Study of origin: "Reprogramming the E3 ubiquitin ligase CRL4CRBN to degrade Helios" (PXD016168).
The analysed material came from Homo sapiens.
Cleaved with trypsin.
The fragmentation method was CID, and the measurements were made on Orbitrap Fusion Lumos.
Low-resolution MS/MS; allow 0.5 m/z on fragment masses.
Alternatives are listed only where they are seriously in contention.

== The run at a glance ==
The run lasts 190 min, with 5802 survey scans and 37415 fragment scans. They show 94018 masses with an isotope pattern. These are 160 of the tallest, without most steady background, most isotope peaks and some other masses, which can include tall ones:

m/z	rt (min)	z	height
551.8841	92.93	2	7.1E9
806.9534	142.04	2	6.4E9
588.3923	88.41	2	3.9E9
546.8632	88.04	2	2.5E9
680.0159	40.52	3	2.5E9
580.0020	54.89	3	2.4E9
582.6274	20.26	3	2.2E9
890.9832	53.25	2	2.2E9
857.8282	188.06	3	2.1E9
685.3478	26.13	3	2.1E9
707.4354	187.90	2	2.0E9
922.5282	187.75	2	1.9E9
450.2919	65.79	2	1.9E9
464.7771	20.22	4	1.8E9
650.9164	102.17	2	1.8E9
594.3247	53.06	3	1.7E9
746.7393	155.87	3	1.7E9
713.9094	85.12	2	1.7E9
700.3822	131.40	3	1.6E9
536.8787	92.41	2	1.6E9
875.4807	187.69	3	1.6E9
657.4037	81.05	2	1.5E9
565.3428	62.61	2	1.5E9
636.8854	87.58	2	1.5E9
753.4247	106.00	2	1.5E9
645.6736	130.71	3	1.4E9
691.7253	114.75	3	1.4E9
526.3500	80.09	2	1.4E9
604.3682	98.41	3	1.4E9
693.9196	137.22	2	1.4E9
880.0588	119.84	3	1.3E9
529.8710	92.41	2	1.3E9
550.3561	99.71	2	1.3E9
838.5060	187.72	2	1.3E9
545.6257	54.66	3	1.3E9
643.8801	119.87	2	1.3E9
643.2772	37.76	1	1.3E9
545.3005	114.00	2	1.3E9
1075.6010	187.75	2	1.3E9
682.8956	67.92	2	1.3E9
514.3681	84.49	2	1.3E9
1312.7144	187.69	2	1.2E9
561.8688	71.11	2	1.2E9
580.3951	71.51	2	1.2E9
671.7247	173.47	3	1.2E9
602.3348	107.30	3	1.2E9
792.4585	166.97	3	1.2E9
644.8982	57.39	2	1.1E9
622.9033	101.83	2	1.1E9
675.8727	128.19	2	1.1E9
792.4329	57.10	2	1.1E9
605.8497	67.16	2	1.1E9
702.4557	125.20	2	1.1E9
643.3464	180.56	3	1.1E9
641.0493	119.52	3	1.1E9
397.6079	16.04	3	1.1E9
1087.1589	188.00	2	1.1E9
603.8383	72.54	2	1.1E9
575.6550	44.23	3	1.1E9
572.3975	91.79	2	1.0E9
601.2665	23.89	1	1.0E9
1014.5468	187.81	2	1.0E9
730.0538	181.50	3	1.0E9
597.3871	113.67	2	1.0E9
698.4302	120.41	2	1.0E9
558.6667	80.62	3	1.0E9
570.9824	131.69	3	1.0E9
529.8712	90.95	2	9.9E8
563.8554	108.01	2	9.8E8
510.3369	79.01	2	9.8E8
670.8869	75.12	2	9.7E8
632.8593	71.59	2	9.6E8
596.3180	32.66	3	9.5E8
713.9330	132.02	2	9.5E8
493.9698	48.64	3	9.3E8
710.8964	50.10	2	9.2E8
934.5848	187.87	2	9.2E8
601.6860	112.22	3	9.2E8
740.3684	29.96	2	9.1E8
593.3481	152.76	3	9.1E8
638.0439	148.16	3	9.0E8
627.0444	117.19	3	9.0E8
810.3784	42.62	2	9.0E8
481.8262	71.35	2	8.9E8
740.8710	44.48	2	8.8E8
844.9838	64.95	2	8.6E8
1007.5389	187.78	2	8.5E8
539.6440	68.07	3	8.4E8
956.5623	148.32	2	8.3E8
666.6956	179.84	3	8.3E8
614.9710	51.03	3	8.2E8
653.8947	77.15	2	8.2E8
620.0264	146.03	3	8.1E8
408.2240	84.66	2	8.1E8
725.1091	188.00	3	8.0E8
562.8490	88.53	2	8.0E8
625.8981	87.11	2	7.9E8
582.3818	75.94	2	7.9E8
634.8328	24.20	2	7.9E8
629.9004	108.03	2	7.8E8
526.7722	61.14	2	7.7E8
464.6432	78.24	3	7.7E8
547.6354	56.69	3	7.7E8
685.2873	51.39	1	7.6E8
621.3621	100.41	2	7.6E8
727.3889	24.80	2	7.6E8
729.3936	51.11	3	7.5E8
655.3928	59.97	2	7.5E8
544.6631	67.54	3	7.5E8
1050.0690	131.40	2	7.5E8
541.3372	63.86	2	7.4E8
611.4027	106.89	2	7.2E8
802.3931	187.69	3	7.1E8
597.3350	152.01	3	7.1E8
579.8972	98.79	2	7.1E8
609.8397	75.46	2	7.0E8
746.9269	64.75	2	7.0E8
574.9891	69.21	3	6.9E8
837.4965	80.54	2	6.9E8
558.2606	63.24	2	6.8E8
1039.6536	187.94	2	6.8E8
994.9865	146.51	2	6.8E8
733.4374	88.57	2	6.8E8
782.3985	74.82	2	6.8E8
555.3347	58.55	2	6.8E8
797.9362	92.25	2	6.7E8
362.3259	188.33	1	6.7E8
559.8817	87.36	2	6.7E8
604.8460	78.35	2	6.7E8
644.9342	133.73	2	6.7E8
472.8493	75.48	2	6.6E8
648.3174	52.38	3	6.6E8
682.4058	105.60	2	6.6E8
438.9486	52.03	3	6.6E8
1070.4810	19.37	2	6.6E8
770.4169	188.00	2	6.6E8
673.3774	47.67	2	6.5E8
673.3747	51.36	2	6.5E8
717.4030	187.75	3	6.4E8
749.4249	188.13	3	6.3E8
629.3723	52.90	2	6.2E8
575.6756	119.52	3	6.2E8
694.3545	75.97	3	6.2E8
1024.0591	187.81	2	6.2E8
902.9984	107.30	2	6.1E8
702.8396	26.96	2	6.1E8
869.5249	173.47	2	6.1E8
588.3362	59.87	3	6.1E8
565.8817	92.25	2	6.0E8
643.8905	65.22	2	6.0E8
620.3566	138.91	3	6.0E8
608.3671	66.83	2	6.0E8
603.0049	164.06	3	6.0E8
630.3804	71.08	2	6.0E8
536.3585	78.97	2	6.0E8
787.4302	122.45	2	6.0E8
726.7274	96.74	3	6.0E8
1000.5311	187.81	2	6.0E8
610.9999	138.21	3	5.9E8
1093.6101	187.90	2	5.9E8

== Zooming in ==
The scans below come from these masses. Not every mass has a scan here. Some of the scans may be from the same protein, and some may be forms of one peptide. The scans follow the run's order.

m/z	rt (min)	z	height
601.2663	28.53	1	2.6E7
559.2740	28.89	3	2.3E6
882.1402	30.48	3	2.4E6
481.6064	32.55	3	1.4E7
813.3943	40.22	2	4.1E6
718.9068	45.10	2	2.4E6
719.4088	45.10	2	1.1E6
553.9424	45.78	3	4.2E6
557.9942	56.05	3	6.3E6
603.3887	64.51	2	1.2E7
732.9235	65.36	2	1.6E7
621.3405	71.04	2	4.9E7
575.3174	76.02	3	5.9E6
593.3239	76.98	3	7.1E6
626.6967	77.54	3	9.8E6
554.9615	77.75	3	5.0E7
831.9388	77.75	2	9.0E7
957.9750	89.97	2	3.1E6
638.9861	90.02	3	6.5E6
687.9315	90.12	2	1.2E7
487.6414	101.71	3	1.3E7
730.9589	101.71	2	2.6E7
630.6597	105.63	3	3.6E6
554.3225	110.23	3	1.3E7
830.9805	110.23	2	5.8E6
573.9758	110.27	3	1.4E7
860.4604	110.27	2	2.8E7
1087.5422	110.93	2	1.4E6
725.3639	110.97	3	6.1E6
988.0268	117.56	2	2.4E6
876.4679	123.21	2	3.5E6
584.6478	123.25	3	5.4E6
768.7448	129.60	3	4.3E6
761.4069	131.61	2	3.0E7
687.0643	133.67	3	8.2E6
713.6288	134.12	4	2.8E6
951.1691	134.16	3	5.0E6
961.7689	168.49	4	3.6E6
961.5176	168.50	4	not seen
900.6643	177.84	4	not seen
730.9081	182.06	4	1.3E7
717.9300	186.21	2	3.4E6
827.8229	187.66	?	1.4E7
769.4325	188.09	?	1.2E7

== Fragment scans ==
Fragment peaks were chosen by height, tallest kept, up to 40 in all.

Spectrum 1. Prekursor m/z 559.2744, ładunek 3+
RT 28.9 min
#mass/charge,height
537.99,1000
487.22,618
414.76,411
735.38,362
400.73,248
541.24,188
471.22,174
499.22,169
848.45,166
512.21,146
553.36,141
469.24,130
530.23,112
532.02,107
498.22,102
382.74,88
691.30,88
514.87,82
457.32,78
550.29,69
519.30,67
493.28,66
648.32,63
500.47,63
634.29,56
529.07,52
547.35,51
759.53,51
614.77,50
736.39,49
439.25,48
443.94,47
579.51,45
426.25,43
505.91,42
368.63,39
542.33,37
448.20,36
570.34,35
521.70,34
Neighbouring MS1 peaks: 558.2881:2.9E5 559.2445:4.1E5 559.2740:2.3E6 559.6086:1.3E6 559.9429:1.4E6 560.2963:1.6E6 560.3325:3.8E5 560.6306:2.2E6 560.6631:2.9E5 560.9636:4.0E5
Best match: (tmt)-DM(ox)AAGHLSEAWSR, 99%
From: E3 ubiquitin-protein ligase MYCBP2 (MYCBP2, O75592)
Fragment ions:
mz,ion
448.20,y3
519.30,y4
648.32,y5
735.38,y6
848.45,y7
493.28,y8^2
521.70,y9^2
634.29,b4
691.30,b5
414.76,b6^2
471.22,b7^2
514.87,b8^2
579.51,b9^2
614.77,b10^2
570.34,b9-H2O^2
553.36,precursor-H2O^3
736.39,y6 iso1

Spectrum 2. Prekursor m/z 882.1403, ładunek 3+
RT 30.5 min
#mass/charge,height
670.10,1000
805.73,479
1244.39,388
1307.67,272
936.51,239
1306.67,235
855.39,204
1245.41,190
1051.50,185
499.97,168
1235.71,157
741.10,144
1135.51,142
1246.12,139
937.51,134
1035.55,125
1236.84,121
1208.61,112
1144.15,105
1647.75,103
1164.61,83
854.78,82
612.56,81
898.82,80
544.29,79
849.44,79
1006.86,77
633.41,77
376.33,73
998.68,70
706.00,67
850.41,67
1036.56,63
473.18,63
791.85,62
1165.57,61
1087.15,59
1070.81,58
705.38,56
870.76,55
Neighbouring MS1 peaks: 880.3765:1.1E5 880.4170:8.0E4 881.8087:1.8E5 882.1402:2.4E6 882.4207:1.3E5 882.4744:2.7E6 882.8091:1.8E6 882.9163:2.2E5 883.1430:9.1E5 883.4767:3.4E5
Best match: (tmt)-ENAPK(tmt)PQDAAEVSSEQEK(tmt), 99%
From: AT-rich interactive domain-containing protein 5B (ARID5B, Q14865)
Fragment ions:
mz,ion
376.33,y1
633.41,y3
849.44,y5
936.51,y6
1035.55,y7
1164.61,y8
1235.71,y9
1306.67,y10
1051.50,y15^2
473.18,b2
544.29,b3
998.68,b5
499.97,b5^2
612.56,b7^2
670.10,b8^2
705.38,b9^2
741.10,b10^2
805.73,b11^2
855.39,b12^2
898.82,b13^2
1006.86,b15^2
1070.81,b16^2
1135.51,b17^2
937.51,y6 iso1
1036.56,y7 iso1
1165.57,y8 iso1
1236.84,y9 iso1

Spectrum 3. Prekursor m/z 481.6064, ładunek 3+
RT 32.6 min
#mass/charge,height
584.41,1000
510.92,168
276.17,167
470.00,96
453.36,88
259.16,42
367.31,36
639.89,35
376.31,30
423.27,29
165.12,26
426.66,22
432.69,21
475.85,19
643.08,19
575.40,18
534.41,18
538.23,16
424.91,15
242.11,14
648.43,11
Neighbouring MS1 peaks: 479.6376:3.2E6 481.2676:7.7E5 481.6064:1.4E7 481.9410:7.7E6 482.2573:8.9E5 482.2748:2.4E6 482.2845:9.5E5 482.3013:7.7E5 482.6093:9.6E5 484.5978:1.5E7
Best match: FQFDGDK(tmt)K(tmt), 99%
From: 6-phosphogluconate dehydrogenase, decarboxylating (PGD, P52209)
Fragment ions:
mz,ion
376.31,y1
367.31,y2^2
453.36,y4^2
510.92,y5^2
584.41,y6^2
432.69,y7^3
276.17,b2
423.27,b3
538.23,b4
259.16,b2-NH3

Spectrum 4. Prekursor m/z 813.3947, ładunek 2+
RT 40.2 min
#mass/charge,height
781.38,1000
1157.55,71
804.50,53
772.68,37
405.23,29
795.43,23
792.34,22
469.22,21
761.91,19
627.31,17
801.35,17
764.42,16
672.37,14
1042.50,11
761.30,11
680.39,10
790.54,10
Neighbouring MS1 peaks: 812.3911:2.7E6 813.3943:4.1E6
Best match: (tmt)-QNAEELQDFM(ox)R, 90%
From: RNA polymerase II-associated protein 3 (RPAP3, Q9H6T3)
Fragment ions:
mz,ion
469.22,y3
672.37,b4
801.35,b5
1042.50,b7
1157.55,b8
804.50,precursor-H2O^2

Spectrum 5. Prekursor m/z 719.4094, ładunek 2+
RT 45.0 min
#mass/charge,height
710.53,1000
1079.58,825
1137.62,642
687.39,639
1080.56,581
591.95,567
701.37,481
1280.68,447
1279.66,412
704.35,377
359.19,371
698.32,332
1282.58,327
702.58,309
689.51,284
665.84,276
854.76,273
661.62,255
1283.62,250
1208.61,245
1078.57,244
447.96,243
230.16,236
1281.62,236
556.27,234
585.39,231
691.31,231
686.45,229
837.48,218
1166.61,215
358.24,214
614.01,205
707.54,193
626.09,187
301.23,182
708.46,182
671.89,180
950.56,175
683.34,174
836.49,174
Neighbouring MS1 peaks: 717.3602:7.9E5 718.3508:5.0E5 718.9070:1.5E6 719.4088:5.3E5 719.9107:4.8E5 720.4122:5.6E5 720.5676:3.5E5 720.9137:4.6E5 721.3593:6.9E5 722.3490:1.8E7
Best match: (tmt)-AGPGPGAVLESPR at M+1, 40%
From: E3 ubiquitin-protein ligase HECTD3 (HECTD3, Q5T447), if the peptide is right
Fragment ions:
mz,ion
359.19,y3
1079.58,y11
301.23,b1
358.24,b2
836.49,b8
1078.57,b10
683.34,y6-NH3
1080.56,y11 iso1

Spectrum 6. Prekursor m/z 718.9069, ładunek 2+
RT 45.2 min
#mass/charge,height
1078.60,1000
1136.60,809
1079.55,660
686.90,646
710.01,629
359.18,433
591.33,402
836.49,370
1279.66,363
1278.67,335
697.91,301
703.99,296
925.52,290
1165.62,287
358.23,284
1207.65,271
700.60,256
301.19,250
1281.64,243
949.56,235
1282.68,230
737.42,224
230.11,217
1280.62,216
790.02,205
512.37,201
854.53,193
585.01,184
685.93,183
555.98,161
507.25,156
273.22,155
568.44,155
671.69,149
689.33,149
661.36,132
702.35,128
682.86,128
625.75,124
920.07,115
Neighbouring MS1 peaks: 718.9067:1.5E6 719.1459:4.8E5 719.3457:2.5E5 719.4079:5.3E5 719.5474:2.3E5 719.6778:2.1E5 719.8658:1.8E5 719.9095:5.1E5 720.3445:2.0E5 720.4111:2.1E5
Best match: (tmt)-AGPGPGAVLESPR, 99%
From: E3 ubiquitin-protein ligase HECTD3 (HECTD3, Q5T447)
Fragment ions:
mz,ion
359.18,y3
925.52,y9
1079.55,y11
1136.60,y12
301.19,b1
358.23,b2
512.37,b4
737.42,b7
836.49,b8
949.56,b9
1078.60,b10
1165.62,b11
591.33,b5-H2O
273.22,a1
710.01,precursor-H2O^2

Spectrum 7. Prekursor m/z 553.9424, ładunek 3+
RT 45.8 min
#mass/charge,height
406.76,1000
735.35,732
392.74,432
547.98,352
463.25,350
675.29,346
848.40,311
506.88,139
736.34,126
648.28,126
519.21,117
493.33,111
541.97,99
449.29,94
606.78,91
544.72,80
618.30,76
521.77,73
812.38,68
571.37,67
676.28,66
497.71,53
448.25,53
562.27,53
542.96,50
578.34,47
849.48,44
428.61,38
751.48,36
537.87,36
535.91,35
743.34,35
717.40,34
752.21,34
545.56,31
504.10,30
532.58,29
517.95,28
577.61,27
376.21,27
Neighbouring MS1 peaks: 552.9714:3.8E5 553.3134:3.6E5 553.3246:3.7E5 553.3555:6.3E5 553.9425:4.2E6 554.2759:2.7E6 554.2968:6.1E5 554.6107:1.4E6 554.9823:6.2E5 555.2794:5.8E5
Against scan 1, the neutral mass is about 16.00 Da lighter. Shared peaks include that scan's y4, y5, y6, y7, y8^2 and y9^2. Shifted by that mass, divided by the ion's charge: that scan's b4 to 618.30, b5 to 675.29, b6^2 to 406.76, b7^2 to 463.25, b8^2 to 506.88.
Best match: (tmt)-DMAAGHLSEAWSR, 99%
From: E3 ubiquitin-protein ligase MYCBP2 (MYCBP2, O75592)
Fragment ions:
mz,ion
519.21,y4
648.28,y5
735.35,y6
848.40,y7
493.33,y8^2
521.77,y9^2
618.30,b4
675.29,b5
812.38,b6
406.76,b6^2
463.25,b7^2
506.88,b8^2
571.37,b9^2
606.78,b10^2
743.34,b12^2
547.98,precursor-H2O^3
676.28,b5 iso1
736.34,y6 iso1
849.48,y7 iso1

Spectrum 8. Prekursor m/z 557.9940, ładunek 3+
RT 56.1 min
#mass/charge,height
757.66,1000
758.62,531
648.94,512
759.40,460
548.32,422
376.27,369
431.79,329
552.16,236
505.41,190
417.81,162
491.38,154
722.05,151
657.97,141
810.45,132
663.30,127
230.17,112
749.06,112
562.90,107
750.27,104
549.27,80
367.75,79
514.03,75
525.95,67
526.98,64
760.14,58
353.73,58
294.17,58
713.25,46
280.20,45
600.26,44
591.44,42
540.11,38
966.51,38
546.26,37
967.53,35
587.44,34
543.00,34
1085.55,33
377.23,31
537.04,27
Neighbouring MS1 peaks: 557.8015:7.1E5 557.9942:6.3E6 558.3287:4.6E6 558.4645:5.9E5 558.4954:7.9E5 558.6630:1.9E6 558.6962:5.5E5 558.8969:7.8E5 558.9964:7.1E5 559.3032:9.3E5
Best match: (tmt)-K(tmt)FQFDGDK(tmt), 99%
From: 6-phosphogluconate dehydrogenase, decarboxylating (PGD, P52209)
Fragment ions:
mz,ion
376.27,y1
491.38,y2
548.32,y3
663.30,y4
810.45,y5
1085.55,y7
587.44,b1
294.17,b1^2
367.75,b2^2
431.79,b3^2
505.41,b4^2
562.90,b5^2
591.44,b6^2
648.94,b7^2
552.16,precursor-H2O^3
377.23,y1 iso1
549.27,y3 iso1

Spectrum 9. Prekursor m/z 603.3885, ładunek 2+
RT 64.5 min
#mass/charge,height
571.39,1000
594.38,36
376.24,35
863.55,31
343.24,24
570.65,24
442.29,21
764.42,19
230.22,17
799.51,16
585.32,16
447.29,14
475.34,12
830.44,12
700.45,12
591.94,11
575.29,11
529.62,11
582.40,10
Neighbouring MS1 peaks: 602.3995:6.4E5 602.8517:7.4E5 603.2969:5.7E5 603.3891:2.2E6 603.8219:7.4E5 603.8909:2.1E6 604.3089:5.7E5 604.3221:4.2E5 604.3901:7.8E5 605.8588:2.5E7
Best match: (tmt)-IVVAM(ox)AK(tmt), 75%; (tmt)-IVGM(ox)IAK(tmt), 15%
Different peptides fit this precursor.
Fragment ions (first sequence):
mz,ion
376.24,y1
447.29,y2
863.55,y6
343.24,b1
442.29,b2
830.44,b6

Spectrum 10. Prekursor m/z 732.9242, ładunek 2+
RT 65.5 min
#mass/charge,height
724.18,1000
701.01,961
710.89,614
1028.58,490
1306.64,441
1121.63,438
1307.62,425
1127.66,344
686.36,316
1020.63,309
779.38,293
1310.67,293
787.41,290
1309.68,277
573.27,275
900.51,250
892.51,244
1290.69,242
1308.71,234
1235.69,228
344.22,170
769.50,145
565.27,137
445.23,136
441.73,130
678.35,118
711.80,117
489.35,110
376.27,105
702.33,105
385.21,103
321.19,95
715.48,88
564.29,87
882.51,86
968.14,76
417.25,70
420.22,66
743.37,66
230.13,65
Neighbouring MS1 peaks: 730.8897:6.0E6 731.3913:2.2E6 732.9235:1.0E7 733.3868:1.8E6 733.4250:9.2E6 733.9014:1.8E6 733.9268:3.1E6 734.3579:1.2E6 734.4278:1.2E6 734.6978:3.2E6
Best match: (tmt)-NTQLTLQVYR, 99%
From: Tripartite motif-containing protein 14 (TRIM14, Q14142)
Fragment ions:
mz,ion
565.27,y4
678.35,y5
779.38,y6
892.51,y7
1020.63,y8
1121.63,y9
344.22,b1
445.23,b2
573.27,b3
686.36,b4
787.41,b5
900.51,b6
1028.58,b7
1127.66,b8
1290.69,b9
321.19,y2-NH3
420.22,y3-NH3
769.50,b5-H2O
882.51,b6-H2O
417.25,a2
724.18,precursor-H2O^2

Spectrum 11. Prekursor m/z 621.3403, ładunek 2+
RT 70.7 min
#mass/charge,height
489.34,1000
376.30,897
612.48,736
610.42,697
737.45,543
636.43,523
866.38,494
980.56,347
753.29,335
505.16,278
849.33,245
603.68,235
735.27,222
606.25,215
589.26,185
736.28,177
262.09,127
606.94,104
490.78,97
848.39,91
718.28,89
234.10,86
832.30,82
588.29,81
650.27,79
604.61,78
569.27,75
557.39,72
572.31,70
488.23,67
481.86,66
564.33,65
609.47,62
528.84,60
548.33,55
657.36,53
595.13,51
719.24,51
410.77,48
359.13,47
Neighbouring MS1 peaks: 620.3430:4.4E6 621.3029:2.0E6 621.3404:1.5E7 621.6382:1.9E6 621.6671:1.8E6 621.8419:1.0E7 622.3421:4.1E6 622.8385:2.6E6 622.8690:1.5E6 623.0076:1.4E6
Best match: NFNETFLK(tmt), 99%
From: N-alpha-acetyltransferase 15, NatA auxiliary subunit (NAA15, Q9BXJ9)
Fragment ions:
mz,ion
376.30,y1
489.34,y2
636.43,y3
737.45,y4
980.56,y6
490.78,y6^2
564.33,y7^2
262.09,b2
505.16,b4
606.25,b5
753.29,b6
481.86,y6-H2O^2
359.13,b3-NH3
488.23,b4-NH3
588.29,b5-H2O
589.26,b5-NH3
735.27,b6-H2O
848.39,b7-H2O
849.33,b7-NH3
234.10,a2
866.38,b7 or y5
612.48,precursor-H2O^2

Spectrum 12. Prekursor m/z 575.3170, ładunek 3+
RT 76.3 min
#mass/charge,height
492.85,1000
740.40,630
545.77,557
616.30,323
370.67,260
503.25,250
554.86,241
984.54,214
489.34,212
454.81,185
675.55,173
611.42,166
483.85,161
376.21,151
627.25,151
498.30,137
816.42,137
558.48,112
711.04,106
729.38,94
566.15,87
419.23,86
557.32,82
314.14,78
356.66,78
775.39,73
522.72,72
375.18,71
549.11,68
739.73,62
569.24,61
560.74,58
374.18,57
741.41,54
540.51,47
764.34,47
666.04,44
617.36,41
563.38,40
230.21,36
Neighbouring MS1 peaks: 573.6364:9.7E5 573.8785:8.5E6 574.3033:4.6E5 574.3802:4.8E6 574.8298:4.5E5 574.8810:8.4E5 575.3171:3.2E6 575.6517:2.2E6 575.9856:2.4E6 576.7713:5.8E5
Best match: (tmt)-HEMLPASLIQAQ(deam)R, 65%; (tmt)-HEMLPASLIQ(deam)AQR, 30%
The site of the modification is ambiguous.
From: 6-phosphogluconate dehydrogenase, decarboxylating (PGD, P52209)
Fragment ions (first sequence):
mz,ion
375.18,y3
503.25,y4
616.30,y5
729.38,y6
816.42,y7
984.54,y9
492.85,y9^2
627.25,b3
314.14,b3^2
740.40,b4
370.67,b4^2
419.23,b5^2
454.81,b6^2
498.30,b7^2
554.86,b8^2
611.42,b9^2
675.55,b10^2
711.04,b11^2
775.39,b12^2
483.85,y9-H2O^2
489.34,b7-H2O^2
545.77,b8-H2O^2
569.24,precursor-H2O^3
617.36,y5 iso1
741.41,b4 iso1

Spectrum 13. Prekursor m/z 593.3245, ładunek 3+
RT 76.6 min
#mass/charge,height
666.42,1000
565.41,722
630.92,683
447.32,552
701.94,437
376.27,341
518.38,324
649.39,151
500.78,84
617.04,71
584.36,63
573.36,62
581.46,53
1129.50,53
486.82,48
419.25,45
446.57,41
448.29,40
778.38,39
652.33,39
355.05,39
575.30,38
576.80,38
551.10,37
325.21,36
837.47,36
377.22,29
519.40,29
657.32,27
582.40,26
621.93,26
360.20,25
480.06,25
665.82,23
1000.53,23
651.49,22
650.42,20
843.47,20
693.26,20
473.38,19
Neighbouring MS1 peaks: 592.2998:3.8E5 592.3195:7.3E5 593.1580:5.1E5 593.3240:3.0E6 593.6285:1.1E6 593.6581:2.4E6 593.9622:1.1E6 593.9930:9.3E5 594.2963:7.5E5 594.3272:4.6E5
Best match: (tmt)-HLLEDYEMAAK(tmt), 99%
From: N-alpha-acetyltransferase 15, NatA auxiliary subunit (NAA15, Q9BXJ9)
Fragment ions:
mz,ion
376.27,y1
447.32,y2
518.38,y3
649.39,y4
325.21,y4^2
778.38,y5
837.47,b5
419.25,b5^2
1000.53,b6
500.78,b6^2
1129.50,b7
630.92,b8^2
666.42,b9^2
701.94,b10^2
584.36,y8-H2O^2
575.30,b3-H2O
621.93,b8-H2O^2
657.32,b9-H2O^2
565.41,a3 or b7^2
377.22,y1 iso1
448.29,y2 iso1
519.40,y3 iso1
650.42,y4 iso1

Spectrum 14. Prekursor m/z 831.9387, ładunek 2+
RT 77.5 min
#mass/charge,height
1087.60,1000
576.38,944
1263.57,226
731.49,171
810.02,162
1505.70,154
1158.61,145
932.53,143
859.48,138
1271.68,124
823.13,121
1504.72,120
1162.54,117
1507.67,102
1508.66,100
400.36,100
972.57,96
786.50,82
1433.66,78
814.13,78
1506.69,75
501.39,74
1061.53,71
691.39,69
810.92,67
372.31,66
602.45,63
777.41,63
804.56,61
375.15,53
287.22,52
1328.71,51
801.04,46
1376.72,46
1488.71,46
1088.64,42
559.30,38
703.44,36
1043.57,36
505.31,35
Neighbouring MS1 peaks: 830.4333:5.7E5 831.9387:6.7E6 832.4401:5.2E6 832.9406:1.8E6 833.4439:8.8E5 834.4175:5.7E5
Best match: (tmt)-GITTEQLDALGC(cam)R, 99%
From: Queuine tRNA-ribosyltransferase catalytic subunit 1 (QTRT1, Q9BXR0)
Fragment ions:
mz,ion
505.31,y4
576.38,y5
691.39,y6
804.56,y7
932.53,y8
1061.53,y9
1162.54,y10
1263.57,y11
1376.72,y12
287.22,b1
400.36,b2
501.39,b3
602.45,b4
731.49,b5
859.48,b6
972.57,b7
1087.60,b8
1158.61,b9
1271.68,b10
1328.71,b11
1488.71,b12
375.15,y3-NH3
559.30,y5-NH3
786.50,y7-H2O
1043.57,y9-H2O
372.31,a2
703.44,a5
823.13,precursor-H2O^2
1088.64,b8 iso1

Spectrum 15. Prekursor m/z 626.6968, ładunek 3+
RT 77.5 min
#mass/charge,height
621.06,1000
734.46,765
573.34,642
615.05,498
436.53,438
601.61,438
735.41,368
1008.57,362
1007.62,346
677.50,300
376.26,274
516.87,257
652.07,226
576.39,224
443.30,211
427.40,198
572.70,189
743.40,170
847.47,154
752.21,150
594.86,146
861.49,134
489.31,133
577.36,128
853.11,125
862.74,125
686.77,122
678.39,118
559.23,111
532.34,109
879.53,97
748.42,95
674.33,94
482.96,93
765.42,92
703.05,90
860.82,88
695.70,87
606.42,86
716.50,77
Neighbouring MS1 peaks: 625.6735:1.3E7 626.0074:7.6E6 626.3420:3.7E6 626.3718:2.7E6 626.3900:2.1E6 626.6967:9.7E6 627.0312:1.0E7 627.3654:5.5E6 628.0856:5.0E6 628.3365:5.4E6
Best match: (tmt)-LAYSTLEHGTSLK(tmt), 99%
From: Nuclear receptor coactivator 7 (NCOA7, Q8NI08)
Fragment ions:
mz,ion
376.26,y1
489.31,y2
576.39,y3
677.50,y4
734.46,y5
436.53,y6^2
765.42,b5
1007.62,b7
572.70,b8^2
601.61,b9^2
652.07,b10^2
695.70,b11^2
752.21,b12^2
716.50,y5-H2O
427.40,y6-H2O^2
621.06,precursor-H2O^3
678.39,y4 iso1
735.41,y5 iso1

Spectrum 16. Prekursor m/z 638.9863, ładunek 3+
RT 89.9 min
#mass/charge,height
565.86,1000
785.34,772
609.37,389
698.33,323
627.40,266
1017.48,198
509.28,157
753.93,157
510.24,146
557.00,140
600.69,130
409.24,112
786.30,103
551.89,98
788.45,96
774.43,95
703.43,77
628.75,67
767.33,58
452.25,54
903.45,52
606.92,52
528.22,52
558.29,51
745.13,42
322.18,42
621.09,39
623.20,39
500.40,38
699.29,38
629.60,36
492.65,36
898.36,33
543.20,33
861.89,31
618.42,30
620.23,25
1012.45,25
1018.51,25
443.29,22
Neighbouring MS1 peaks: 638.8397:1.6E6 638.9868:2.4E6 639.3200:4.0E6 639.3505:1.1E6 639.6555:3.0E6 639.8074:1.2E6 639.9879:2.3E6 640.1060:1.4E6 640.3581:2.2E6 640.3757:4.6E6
Best match: (tmt)-LSQSEENISGMTSFR, 99%
From: E3 ubiquitin-protein ligase MYCBP2 (MYCBP2, O75592)
Fragment ions:
mz,ion
322.18,y2
409.24,y3
510.24,y4
698.33,y6
785.34,y7
898.36,y8
1012.45,y9
558.29,b3
774.43,b5
903.45,b6
1017.48,b7
509.28,b7^2
565.86,b8^2
609.37,b9^2
703.43,b11^2
753.93,b12^2
623.20,y5-H2O
767.33,y7-H2O
500.40,b7-H2O^2
557.00,b8-H2O^2
788.45,b13-H2O^2
861.89,b14-H2O^2
627.40,b4-H2O or y11-NH3^2
699.29,y6 iso1
786.30,y7 iso1
1018.51,b7 iso1

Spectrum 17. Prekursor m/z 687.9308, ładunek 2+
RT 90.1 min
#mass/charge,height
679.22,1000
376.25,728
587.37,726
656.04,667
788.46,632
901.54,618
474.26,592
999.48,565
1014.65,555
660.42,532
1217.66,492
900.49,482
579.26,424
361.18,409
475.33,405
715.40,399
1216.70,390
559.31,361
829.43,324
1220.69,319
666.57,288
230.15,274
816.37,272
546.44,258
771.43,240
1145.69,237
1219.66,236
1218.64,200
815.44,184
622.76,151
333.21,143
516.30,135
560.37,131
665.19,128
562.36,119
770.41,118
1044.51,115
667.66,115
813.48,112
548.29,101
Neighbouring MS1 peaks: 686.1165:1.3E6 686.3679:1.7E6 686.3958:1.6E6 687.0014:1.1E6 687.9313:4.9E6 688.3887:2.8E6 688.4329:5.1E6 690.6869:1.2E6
Best match: (tmt)-MLLQNAVK(tmt), 99%
From: Sister chromatid cohesion protein DCC1 (DSCC1, Q9BVC3)
Fragment ions:
mz,ion
376.25,y1
475.33,y2
546.44,y3
660.42,y4
788.46,y5
901.54,y6
1014.65,y7
361.18,b1
474.26,b2
587.37,b3
715.40,b4
829.43,b5
900.49,b6
999.48,b7
770.41,y5-H2O
771.43,y5-NH3
333.21,a1
559.31,a3
679.22,precursor-H2O^2

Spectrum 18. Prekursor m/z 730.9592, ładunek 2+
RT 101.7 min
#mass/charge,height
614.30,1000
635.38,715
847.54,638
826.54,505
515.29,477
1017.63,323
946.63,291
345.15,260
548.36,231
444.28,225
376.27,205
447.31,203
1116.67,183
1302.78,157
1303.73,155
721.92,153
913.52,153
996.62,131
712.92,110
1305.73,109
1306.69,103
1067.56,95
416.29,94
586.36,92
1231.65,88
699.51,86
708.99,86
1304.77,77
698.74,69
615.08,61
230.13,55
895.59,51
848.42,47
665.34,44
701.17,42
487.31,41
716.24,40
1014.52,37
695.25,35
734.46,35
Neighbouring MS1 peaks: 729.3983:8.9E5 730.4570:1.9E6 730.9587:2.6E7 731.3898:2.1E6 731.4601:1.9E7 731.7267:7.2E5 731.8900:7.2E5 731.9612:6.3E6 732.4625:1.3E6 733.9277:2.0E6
Best match: (tmt)-DVAVLVSTAK(tmt), 99%
From: Schlafen family member 11 (SLFN11, Q7Z7L1)
Fragment ions:
mz,ion
376.27,y1
447.31,y2
548.36,y3
635.38,y4
734.46,y5
847.54,y6
946.63,y7
1017.63,y8
1116.67,y9
345.15,b1
444.28,b2
515.29,b3
614.30,b4
826.54,b6
913.52,b7
1014.52,b8
895.59,b7-H2O
996.62,b8-H2O
1067.56,b9-H2O
416.29,a2
487.31,a3
586.36,a4
721.92,precursor-H2O^2
848.42,y6 iso1

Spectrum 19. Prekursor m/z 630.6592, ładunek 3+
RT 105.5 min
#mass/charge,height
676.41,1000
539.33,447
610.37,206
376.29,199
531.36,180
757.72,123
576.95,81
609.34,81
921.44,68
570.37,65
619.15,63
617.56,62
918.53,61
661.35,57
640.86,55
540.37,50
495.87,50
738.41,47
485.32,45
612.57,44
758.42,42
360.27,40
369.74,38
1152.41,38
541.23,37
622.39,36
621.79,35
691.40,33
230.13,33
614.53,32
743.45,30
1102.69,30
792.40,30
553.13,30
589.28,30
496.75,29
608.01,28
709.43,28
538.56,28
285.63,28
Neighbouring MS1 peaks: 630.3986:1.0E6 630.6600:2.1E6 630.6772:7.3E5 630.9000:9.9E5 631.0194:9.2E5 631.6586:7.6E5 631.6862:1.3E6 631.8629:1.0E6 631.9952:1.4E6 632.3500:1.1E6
Best match: (tmt)-WFQTEC(cam)AQAYK(tmt), 99%
From: N-alpha-acetyltransferase 15, NatA auxiliary subunit (NAA15, Q9BXJ9)
Fragment ions:
mz,ion
376.29,y1
539.33,y2
610.37,y3
738.41,y4
369.74,y4^2
485.32,y6^2
691.40,b3
792.40,b4
921.44,b5
1152.41,b7
576.95,b7^2
640.86,b8^2
676.41,b9^2
757.72,b10^2
540.37,y2 iso1

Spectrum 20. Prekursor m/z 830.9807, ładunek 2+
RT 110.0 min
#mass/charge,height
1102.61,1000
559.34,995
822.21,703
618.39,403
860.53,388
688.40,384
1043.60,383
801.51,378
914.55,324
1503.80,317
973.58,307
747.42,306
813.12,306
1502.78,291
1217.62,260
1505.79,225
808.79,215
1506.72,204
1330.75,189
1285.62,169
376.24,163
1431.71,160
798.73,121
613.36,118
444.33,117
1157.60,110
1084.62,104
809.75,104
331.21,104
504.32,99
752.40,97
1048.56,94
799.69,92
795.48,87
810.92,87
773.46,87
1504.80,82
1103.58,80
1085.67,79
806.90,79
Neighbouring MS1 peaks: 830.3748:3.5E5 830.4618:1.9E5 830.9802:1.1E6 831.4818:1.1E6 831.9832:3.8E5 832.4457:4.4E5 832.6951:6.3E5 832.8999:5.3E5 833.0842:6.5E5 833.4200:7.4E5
Best match: (tmt)-TLDEILENQK(tmt), 90%
Fragment ions:
mz,ion
376.24,y1
504.32,y2
618.39,y3
747.42,y4
860.53,y5
973.58,y6
1102.61,y7
1217.62,y8
1330.75,y9
331.21,b1
444.33,b2
559.34,b3
688.40,b4
801.51,b5
914.55,b6
1043.60,b7
1157.60,b8
1285.62,b9
1084.62,y7-H2O
773.46,a5
822.21,precursor-H2O^2
1103.58,y7 iso1

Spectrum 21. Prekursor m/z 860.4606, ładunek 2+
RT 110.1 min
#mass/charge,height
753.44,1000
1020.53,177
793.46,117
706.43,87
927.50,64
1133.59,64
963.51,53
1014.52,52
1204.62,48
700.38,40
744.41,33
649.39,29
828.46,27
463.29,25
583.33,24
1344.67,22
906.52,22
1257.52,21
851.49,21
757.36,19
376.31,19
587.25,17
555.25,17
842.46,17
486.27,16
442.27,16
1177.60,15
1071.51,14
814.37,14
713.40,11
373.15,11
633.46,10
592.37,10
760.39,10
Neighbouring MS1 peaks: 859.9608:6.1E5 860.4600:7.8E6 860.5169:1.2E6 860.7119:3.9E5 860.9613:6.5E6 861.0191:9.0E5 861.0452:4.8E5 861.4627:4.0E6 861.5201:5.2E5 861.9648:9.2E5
Best match: DVPGFAIGGLSGGESK(tmt), 99%
From: Queuine tRNA-ribosyltransferase catalytic subunit 1 (QTRT1, Q9BXR0)
Fragment ions:
mz,ion
376.31,y1
463.29,y2
592.37,y3
649.39,y4
706.43,y5
793.46,y6
906.52,y7
963.51,y8
1020.53,y9
1133.59,y10
1204.62,y11
753.44,y14^2
587.25,b6
700.38,b7
757.36,b8
814.37,b9
927.50,b10
1014.52,b11
1071.51,b12
1257.52,b14
1344.67,b15
744.41,y14-H2O^2
851.49,precursor-H2O^2

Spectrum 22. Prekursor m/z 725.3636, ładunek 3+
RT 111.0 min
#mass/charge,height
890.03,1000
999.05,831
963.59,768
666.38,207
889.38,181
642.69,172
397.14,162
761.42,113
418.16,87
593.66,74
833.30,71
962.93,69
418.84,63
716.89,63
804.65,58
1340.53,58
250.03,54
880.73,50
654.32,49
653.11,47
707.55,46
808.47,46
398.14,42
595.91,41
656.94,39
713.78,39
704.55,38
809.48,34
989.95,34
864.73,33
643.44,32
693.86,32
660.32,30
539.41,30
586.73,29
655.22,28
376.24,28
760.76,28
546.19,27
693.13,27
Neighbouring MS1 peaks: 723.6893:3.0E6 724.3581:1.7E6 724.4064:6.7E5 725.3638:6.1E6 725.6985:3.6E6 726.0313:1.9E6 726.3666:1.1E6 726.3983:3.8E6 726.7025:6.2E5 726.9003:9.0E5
Best match: (tmt)-VHAAVQPGSLDSESGIFAC(cam), 99%
From: Pleiotropic regulator 1 (PLRG1, O43660)
Fragment ions:
mz,ion
250.03,y2
397.14,y3
654.32,y6
707.55,b5
418.16,b6^2
653.11,b11^2
804.65,b14^2
889.38,b16^2
962.93,b17^2
398.14,y3 iso1

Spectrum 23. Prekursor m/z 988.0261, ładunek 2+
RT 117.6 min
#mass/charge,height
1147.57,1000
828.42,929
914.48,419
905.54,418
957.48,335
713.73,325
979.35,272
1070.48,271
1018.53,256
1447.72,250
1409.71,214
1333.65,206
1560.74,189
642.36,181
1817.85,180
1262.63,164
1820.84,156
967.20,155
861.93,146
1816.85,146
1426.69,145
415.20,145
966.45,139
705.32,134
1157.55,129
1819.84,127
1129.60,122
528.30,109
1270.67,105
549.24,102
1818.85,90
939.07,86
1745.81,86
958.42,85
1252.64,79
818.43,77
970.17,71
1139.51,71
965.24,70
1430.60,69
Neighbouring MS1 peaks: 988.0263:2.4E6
Best match: (tmt)-GQLNADEISLRPAQSF, 99%
From: Eukaryotic translation initiation factor 4 gamma 2 (EIF4G2, P78344)
Fragment ions:
mz,ion
549.24,y5
705.32,y6
818.43,y7
905.54,y8
1018.53,y9
1147.57,y10
1262.63,y11
1333.65,y12
1447.72,y13
1560.74,y14
415.20,b2
528.30,b3
642.36,b4
828.42,b6
957.48,b7
1070.48,b8
1157.55,b9
1270.67,b10
1426.69,b11
713.73,b11^2
861.93,b14^2
1430.60,y13-NH3
1139.51,b9-H2O
1252.64,b10-H2O
1409.71,b11-NH3
1129.60,y10-H2O or a9
958.42,b7 iso1

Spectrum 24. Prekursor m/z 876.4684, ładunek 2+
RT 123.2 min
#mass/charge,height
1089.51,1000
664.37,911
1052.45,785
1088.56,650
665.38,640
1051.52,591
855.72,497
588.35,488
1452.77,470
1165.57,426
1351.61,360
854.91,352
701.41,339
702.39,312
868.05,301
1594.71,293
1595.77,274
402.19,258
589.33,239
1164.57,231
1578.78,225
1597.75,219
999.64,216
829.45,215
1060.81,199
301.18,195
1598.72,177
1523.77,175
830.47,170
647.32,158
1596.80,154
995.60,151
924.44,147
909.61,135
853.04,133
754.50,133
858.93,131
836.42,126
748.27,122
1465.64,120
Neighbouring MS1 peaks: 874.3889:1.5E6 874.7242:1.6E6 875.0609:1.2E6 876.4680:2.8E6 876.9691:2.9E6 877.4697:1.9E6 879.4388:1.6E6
Best match: (tmt)-ATWIGASGDQTFLR, 99%
From: E3 ubiquitin-protein ligase MYCBP2 (MYCBP2, O75592)
Fragment ions:
mz,ion
664.37,y5
836.42,y7
1051.52,y10
1164.57,y11
301.18,b1
402.19,b2
588.35,b3
701.41,b4
829.45,b6
1088.56,b9
647.32,y5-NH3
589.33,b3 iso1

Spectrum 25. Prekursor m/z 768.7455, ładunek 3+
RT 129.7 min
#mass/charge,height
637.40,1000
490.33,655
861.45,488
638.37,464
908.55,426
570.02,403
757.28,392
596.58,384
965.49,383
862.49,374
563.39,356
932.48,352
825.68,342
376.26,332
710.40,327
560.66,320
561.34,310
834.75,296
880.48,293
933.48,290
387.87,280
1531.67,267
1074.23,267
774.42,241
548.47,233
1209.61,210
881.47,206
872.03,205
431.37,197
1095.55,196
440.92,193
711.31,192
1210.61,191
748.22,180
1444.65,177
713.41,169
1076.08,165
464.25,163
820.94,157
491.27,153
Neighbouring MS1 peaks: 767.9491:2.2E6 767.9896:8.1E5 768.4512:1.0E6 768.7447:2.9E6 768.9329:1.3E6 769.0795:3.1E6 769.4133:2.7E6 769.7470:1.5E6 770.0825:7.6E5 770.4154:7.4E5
Best match: (tmt)-YAVFGLGNSAYASHFNK(tmt), 99%
From: S-adenosyl-L-methionine-dependent tRNA 4-demethylwyosine synthase TYW1 (TYW1, Q9NV66)
Fragment ions:
mz,ion
376.26,y1
490.33,y2
637.40,y3
774.42,y4
387.87,y4^2
861.45,y5
431.37,y5^2
932.48,y6
1095.55,y7
548.47,y7^2
464.25,b2
563.39,b3
710.40,b4
880.48,b6
440.92,b6^2
570.02,b9^2
1209.61,b10
834.75,b14^2
596.58,b10-H2O^2
491.27,y2 iso1
638.37,y3 iso1
711.31,b4 iso1
881.47,b6 iso1
1210.61,b10 iso1

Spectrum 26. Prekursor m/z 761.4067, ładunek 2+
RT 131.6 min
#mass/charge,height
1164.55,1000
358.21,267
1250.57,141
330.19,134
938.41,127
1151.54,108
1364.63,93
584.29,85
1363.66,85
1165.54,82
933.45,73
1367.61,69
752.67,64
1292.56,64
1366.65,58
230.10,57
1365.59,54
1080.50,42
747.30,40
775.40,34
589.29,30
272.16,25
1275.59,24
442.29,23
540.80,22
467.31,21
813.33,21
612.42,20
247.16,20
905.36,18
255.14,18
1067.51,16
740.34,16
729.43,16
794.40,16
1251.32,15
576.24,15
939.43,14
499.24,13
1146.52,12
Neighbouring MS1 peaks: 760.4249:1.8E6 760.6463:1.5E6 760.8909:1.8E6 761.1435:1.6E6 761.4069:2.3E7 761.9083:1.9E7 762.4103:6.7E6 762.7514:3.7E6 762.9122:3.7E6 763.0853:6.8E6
Best match: (tmt)-QPEYWFAVPR, 99%
From: Nuclear receptor coactivator 7 (NCOA7, Q8NI08)
Fragment ions:
mz,ion
272.16,y2
442.29,y4
589.29,y5
775.40,y6
938.41,y7
1164.55,y9
358.21,b1
584.29,b3
747.30,b4
933.45,b5
1080.50,b6
1151.54,b7
1250.57,b8
255.14,y2-NH3
1146.52,y9-H2O
330.19,a1
939.43,y7 iso1
1165.54,y9 iso1

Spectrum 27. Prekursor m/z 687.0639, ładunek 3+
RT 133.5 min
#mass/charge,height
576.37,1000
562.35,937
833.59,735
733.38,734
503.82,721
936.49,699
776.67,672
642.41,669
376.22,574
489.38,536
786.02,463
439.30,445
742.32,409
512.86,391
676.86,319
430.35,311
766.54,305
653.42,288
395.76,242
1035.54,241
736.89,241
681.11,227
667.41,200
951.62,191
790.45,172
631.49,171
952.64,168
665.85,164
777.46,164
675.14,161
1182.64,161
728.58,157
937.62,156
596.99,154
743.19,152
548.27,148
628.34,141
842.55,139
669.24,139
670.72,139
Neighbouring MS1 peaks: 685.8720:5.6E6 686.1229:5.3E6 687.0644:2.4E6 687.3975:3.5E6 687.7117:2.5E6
Best match: (tmt)-AALPAHSFVC(cam)SLSLK(tmt), 99%
From: Fucose-1-phosphate guanylyltransferase (FPGT, O14772)
Fragment ions:
mz,ion
376.22,y1
489.38,y2
576.37,y3
776.67,y5
936.49,y6
1035.54,y7
1182.64,y8
653.42,b5
790.45,b6
395.76,b6^2
439.30,b7^2
512.86,b8^2
562.35,b9^2
642.41,b10^2
742.32,b12^2
786.02,b13^2
842.55,b14^2
430.35,b7-H2O^2
503.82,b8-H2O^2
676.86,b11-H2O^2
733.38,b12-H2O^2
833.59,b14-H2O^2
681.11,precursor-H2O^3
937.62,y6 iso1

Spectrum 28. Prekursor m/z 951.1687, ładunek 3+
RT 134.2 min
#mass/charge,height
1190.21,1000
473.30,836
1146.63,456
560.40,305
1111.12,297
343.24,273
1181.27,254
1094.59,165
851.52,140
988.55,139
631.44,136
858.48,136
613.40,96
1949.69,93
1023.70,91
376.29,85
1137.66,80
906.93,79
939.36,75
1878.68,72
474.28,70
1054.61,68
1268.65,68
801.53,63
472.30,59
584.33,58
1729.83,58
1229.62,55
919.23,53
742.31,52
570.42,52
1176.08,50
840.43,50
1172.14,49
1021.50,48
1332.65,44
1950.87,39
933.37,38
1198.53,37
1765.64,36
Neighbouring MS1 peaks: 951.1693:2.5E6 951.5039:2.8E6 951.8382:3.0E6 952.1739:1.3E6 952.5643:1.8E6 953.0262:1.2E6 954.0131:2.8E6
Best match: (tmt)-IPGSPAVTAASSNTDMTYGGLASPK(tmt), 99%
From: E3 ubiquitin-protein ligase MYCBP2 (MYCBP2, O75592)
Fragment ions:
mz,ion
376.29,y1
473.30,y2
560.40,y3
631.44,y4
801.53,y6
858.48,y7
1021.50,y8
343.24,b1
584.33,b4
851.52,b7
1023.70,b9
1094.59,b10
1268.65,b12
742.31,b14^2
1729.83,b16
1054.61,b20^2
1111.12,b21^2
1146.63,b22^2
1190.21,b23^2
613.40,y4-H2O
840.43,y7-H2O
988.55,b18-H2O^2
1137.66,b22-H2O^2
1181.27,b23-H2O^2
1229.62,b24-H2O^2
474.28,y2 iso1

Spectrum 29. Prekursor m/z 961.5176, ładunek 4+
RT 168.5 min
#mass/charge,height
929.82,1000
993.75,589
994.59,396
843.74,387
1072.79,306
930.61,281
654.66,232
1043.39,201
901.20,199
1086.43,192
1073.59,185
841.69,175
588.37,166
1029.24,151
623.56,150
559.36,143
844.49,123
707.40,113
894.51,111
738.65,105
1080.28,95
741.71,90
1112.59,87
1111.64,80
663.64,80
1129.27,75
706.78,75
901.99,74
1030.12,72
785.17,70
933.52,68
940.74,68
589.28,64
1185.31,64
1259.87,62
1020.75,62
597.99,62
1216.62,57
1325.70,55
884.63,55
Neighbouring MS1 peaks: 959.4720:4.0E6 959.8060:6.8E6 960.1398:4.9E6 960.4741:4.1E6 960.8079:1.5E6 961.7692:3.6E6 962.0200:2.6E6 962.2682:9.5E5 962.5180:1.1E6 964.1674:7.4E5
Best match: (tmt)-SIEPGGIDITLSSSLSQAGDPITEGNK(tmt)EPDK(tmt), 90%
From: Nuclear receptor coactivator 7 (NCOA7, Q8NI08)
Fragment ions:
mz,ion
588.37,y3
623.56,y7^2
738.65,y9^2
843.74,y11^2
901.20,y12^2
929.82,y13^2
1029.24,y15^2
1072.79,y16^2
1129.27,y17^2
1259.87,y20^2
559.36,b3
1111.64,b9
1325.70,b11
993.75,b18^2
841.69,b15-H2O^2
589.28,y3 iso1

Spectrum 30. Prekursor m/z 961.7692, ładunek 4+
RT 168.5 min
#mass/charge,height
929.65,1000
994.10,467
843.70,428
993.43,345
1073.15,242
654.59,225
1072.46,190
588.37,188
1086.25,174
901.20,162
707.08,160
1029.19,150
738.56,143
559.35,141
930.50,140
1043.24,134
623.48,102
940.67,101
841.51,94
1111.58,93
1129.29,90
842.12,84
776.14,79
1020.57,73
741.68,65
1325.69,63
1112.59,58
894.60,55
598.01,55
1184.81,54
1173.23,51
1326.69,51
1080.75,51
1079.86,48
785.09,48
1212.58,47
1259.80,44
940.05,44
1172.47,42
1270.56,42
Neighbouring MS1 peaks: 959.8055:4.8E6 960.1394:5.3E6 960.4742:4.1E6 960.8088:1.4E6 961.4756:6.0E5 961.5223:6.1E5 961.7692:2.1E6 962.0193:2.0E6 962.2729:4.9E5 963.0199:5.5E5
Best match: (tmt)-SIEPGGIDITLSSSLSQAGDPITEGNK(tmt)EPDK(tmt) at M+1, 90%
From: Nuclear receptor coactivator 7 (NCOA7, Q8NI08)
Fragment ions:
mz,ion
588.37,y3
623.48,y7^2
738.56,y9^2
843.70,y11^2
901.20,y12^2
929.65,y13^2
1029.19,y15^2
1072.46,y16^2
1129.29,y17^2
1259.80,y20^2
559.35,b3
1111.58,b9
1212.58,b10
1325.69,b11
707.08,b12^2
993.43,b18^2
1079.86,b20^2
841.51,b15-H2O^2
1112.59,b9 iso1
1326.69,b11 iso1

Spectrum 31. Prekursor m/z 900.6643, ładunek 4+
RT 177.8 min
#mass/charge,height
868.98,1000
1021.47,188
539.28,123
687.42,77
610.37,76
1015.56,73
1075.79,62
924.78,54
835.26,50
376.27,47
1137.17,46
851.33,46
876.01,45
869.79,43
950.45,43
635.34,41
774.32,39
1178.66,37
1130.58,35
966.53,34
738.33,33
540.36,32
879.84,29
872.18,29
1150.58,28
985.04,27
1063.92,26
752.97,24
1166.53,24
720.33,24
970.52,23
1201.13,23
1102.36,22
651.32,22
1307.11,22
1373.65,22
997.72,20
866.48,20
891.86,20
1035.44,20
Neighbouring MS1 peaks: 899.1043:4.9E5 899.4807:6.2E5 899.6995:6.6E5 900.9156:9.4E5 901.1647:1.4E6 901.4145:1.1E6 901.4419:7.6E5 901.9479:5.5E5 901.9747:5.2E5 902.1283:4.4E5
Compared with scan 19, this peptide measures about 1709.67 Da heavier. Shared peaks include scan 19's y1, y2, y3 and y4.
Best match: (tmt)-EGTSAVENLNEMQC(cam)M(ox)WFQTEC(cam)AQAYK(tmt), 70%; (tmt)-EGTSAVENLNEM(ox)QC(cam)MWFQTEC(cam)AQAYK(tmt), 20%
The site of the modification is ambiguous.
From: N-alpha-acetyltransferase 15, NatA auxiliary subunit (NAA15, Q9BXJ9)
Fragment ions (first sequence):
mz,ion
376.27,y1
539.28,y2
610.37,y3
738.33,y4
1178.66,y16^2
774.32,b6
1130.58,b9
1373.65,b11
970.52,b15^2
1137.17,b17^2
1201.13,b18^2
1307.11,b20-H2O^2
540.36,y2 iso1

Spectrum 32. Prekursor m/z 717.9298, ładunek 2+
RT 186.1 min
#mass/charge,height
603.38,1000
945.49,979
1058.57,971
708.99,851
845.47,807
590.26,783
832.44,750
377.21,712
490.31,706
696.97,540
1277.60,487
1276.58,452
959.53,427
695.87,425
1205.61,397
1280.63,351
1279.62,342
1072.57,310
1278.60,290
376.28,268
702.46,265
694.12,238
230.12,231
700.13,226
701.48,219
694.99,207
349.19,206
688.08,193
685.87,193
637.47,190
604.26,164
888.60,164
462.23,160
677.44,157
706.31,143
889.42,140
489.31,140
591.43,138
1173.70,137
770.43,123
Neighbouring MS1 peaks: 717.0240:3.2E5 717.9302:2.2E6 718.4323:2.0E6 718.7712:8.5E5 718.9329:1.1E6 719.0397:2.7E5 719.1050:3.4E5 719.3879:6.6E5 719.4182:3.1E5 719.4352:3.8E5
Best match: (tmt)-FILLENLTSR, 99%
From: Inositol hexakisphosphate kinase 2 (IP6K2, Q9UHH9)
Fragment ions:
mz,ion
590.26,y5
832.44,y7
945.49,y8
1058.57,y9
377.21,b1
490.31,b2
603.38,b3
845.47,b5
959.53,b6
1072.57,b7
1173.70,b8
349.19,a1
462.23,a2
708.99,precursor-H2O^2
591.43,y5 iso1
604.26,b3 iso1

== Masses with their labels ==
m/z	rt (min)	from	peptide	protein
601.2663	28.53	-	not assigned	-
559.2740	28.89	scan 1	(tmt)-DM(ox)AAGHLSEAWSR	MYCBP2
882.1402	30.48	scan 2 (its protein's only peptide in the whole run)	(tmt)-ENAPK(tmt)PQDAAEVSSEQEK(tmt)	ARID5B (rests on one peptide)
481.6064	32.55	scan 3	FQFDGDK(tmt)K(tmt)	PGD
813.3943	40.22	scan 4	(tmt)-QNAEELQDFM(ox)R	RPAP3
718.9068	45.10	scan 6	(tmt)-AGPGPGAVLESPR	HECTD3
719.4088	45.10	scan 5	(tmt)-AGPGPGAVLESPR at M+1 (only a guess)	HECTD3, if the peptide is right
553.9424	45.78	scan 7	(tmt)-DMAAGHLSEAWSR	MYCBP2
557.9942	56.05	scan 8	(tmt)-K(tmt)FQFDGDK(tmt)	PGD
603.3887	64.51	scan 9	(tmt)-IVVAM(ox)AK(tmt) (uncertain)	-
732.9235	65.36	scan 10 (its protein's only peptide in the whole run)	(tmt)-NTQLTLQVYR	TRIM14 (rests on one peptide)
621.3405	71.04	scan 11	NFNETFLK(tmt)	NAA15
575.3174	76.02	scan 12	(tmt)-HEMLPASLIQAQ(deam)R (site uncertain)	PGD
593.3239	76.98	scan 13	(tmt)-HLLEDYEMAAK(tmt)	NAA15
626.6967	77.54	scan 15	(tmt)-LAYSTLEHGTSLK(tmt)	NCOA7
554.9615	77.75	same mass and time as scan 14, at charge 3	(tmt)-GITTEQLDALGC(cam)R	QTRT1
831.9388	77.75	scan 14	(tmt)-GITTEQLDALGC(cam)R	QTRT1
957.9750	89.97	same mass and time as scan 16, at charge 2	(tmt)-LSQSEENISGMTSFR	MYCBP2
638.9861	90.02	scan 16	(tmt)-LSQSEENISGMTSFR	MYCBP2
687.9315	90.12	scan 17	(tmt)-MLLQNAVK(tmt)	DSCC1
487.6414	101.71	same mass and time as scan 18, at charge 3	(tmt)-DVAVLVSTAK(tmt)	SLFN11
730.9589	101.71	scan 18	(tmt)-DVAVLVSTAK(tmt)	SLFN11
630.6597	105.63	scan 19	(tmt)-WFQTEC(cam)AQAYK(tmt)	NAA15
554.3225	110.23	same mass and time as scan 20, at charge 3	(tmt)-TLDEILENQK(tmt)	-
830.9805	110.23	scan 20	(tmt)-TLDEILENQK(tmt)	-
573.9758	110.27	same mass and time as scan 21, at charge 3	DVPGFAIGGLSGGESK(tmt)	QTRT1
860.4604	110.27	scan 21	DVPGFAIGGLSGGESK(tmt)	QTRT1
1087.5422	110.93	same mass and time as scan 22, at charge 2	(tmt)-VHAAVQPGSLDSESGIFAC(cam)	PLRG1
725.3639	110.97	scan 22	(tmt)-VHAAVQPGSLDSESGIFAC(cam)	PLRG1
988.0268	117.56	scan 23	(tmt)-GQLNADEISLRPAQSF	EIF4G2
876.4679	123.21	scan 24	(tmt)-ATWIGASGDQTFLR	MYCBP2
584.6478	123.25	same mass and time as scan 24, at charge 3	(tmt)-ATWIGASGDQTFLR	MYCBP2
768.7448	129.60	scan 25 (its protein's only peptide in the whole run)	(tmt)-YAVFGLGNSAYASHFNK(tmt)	TYW1 (rests on one peptide)
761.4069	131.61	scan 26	(tmt)-QPEYWFAVPR	NCOA7
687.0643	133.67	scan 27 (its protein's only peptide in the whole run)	(tmt)-AALPAHSFVC(cam)SLSLK(tmt)	FPGT (rests on one peptide)
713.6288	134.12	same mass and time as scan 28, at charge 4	(tmt)-IPGSPAVTAASSNTDMTYGGLASPK(tmt)	MYCBP2
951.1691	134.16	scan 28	(tmt)-IPGSPAVTAASSNTDMTYGGLASPK(tmt)	MYCBP2
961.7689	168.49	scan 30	(tmt)-SIEPGGIDITLSSSLSQAGDPITEGNK(tmt)EPDK(tmt) at M+1	NCOA7
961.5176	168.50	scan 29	(tmt)-SIEPGGIDITLSSSLSQAGDPITEGNK(tmt)EPDK(tmt)	NCOA7
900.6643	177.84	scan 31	(tmt)-EGTSAVENLNEMQC(cam)M(ox)WFQTEC(cam)AQAYK(tmt) (site uncertain)	NAA15
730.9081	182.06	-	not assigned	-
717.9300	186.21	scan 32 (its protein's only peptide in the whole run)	(tmt)-FILLENLTSR	IP6K2 (rests on one peptide)
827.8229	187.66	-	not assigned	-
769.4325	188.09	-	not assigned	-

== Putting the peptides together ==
- Scans 1, 7, 16, 24 and 28: 4 peptides of E3 ubiquitin-protein ligase MYCBP2 (MYCBP2, O75592). These scans cover residues 1051-1064, 1645-1659, 2331-2355 and 4181-4193 of its 4678 residues.
- Scans 3, 8 and 12: 3 peptides of 6-phosphogluconate dehydrogenase, decarboxylating (PGD, P52209). These scans cover residues 309-317 and 435-447 of its 483 residues.
- Scans 11, 13, 19 and 31: 4 peptides of N-alpha-acetyltransferase 15, NatA auxiliary subunit (NAA15, Q9BXJ9). These scans cover residues 159-169, 471-496 and 749-756 of its 866 residues.
- Scans 14 and 21: 2 peptides of Queuine tRNA-ribosyltransferase catalytic subunit 1 (QTRT1, Q9BXR0). These scans cover residues 56-68 and 221-236 of its 403 residues.
- Scans 15, 26, 29 and 30: 3 peptides of Nuclear receptor coactivator 7 (NCOA7, Q8NI08). These scans cover residues 550-580, 688-697 and 806-818 of its 942 residues.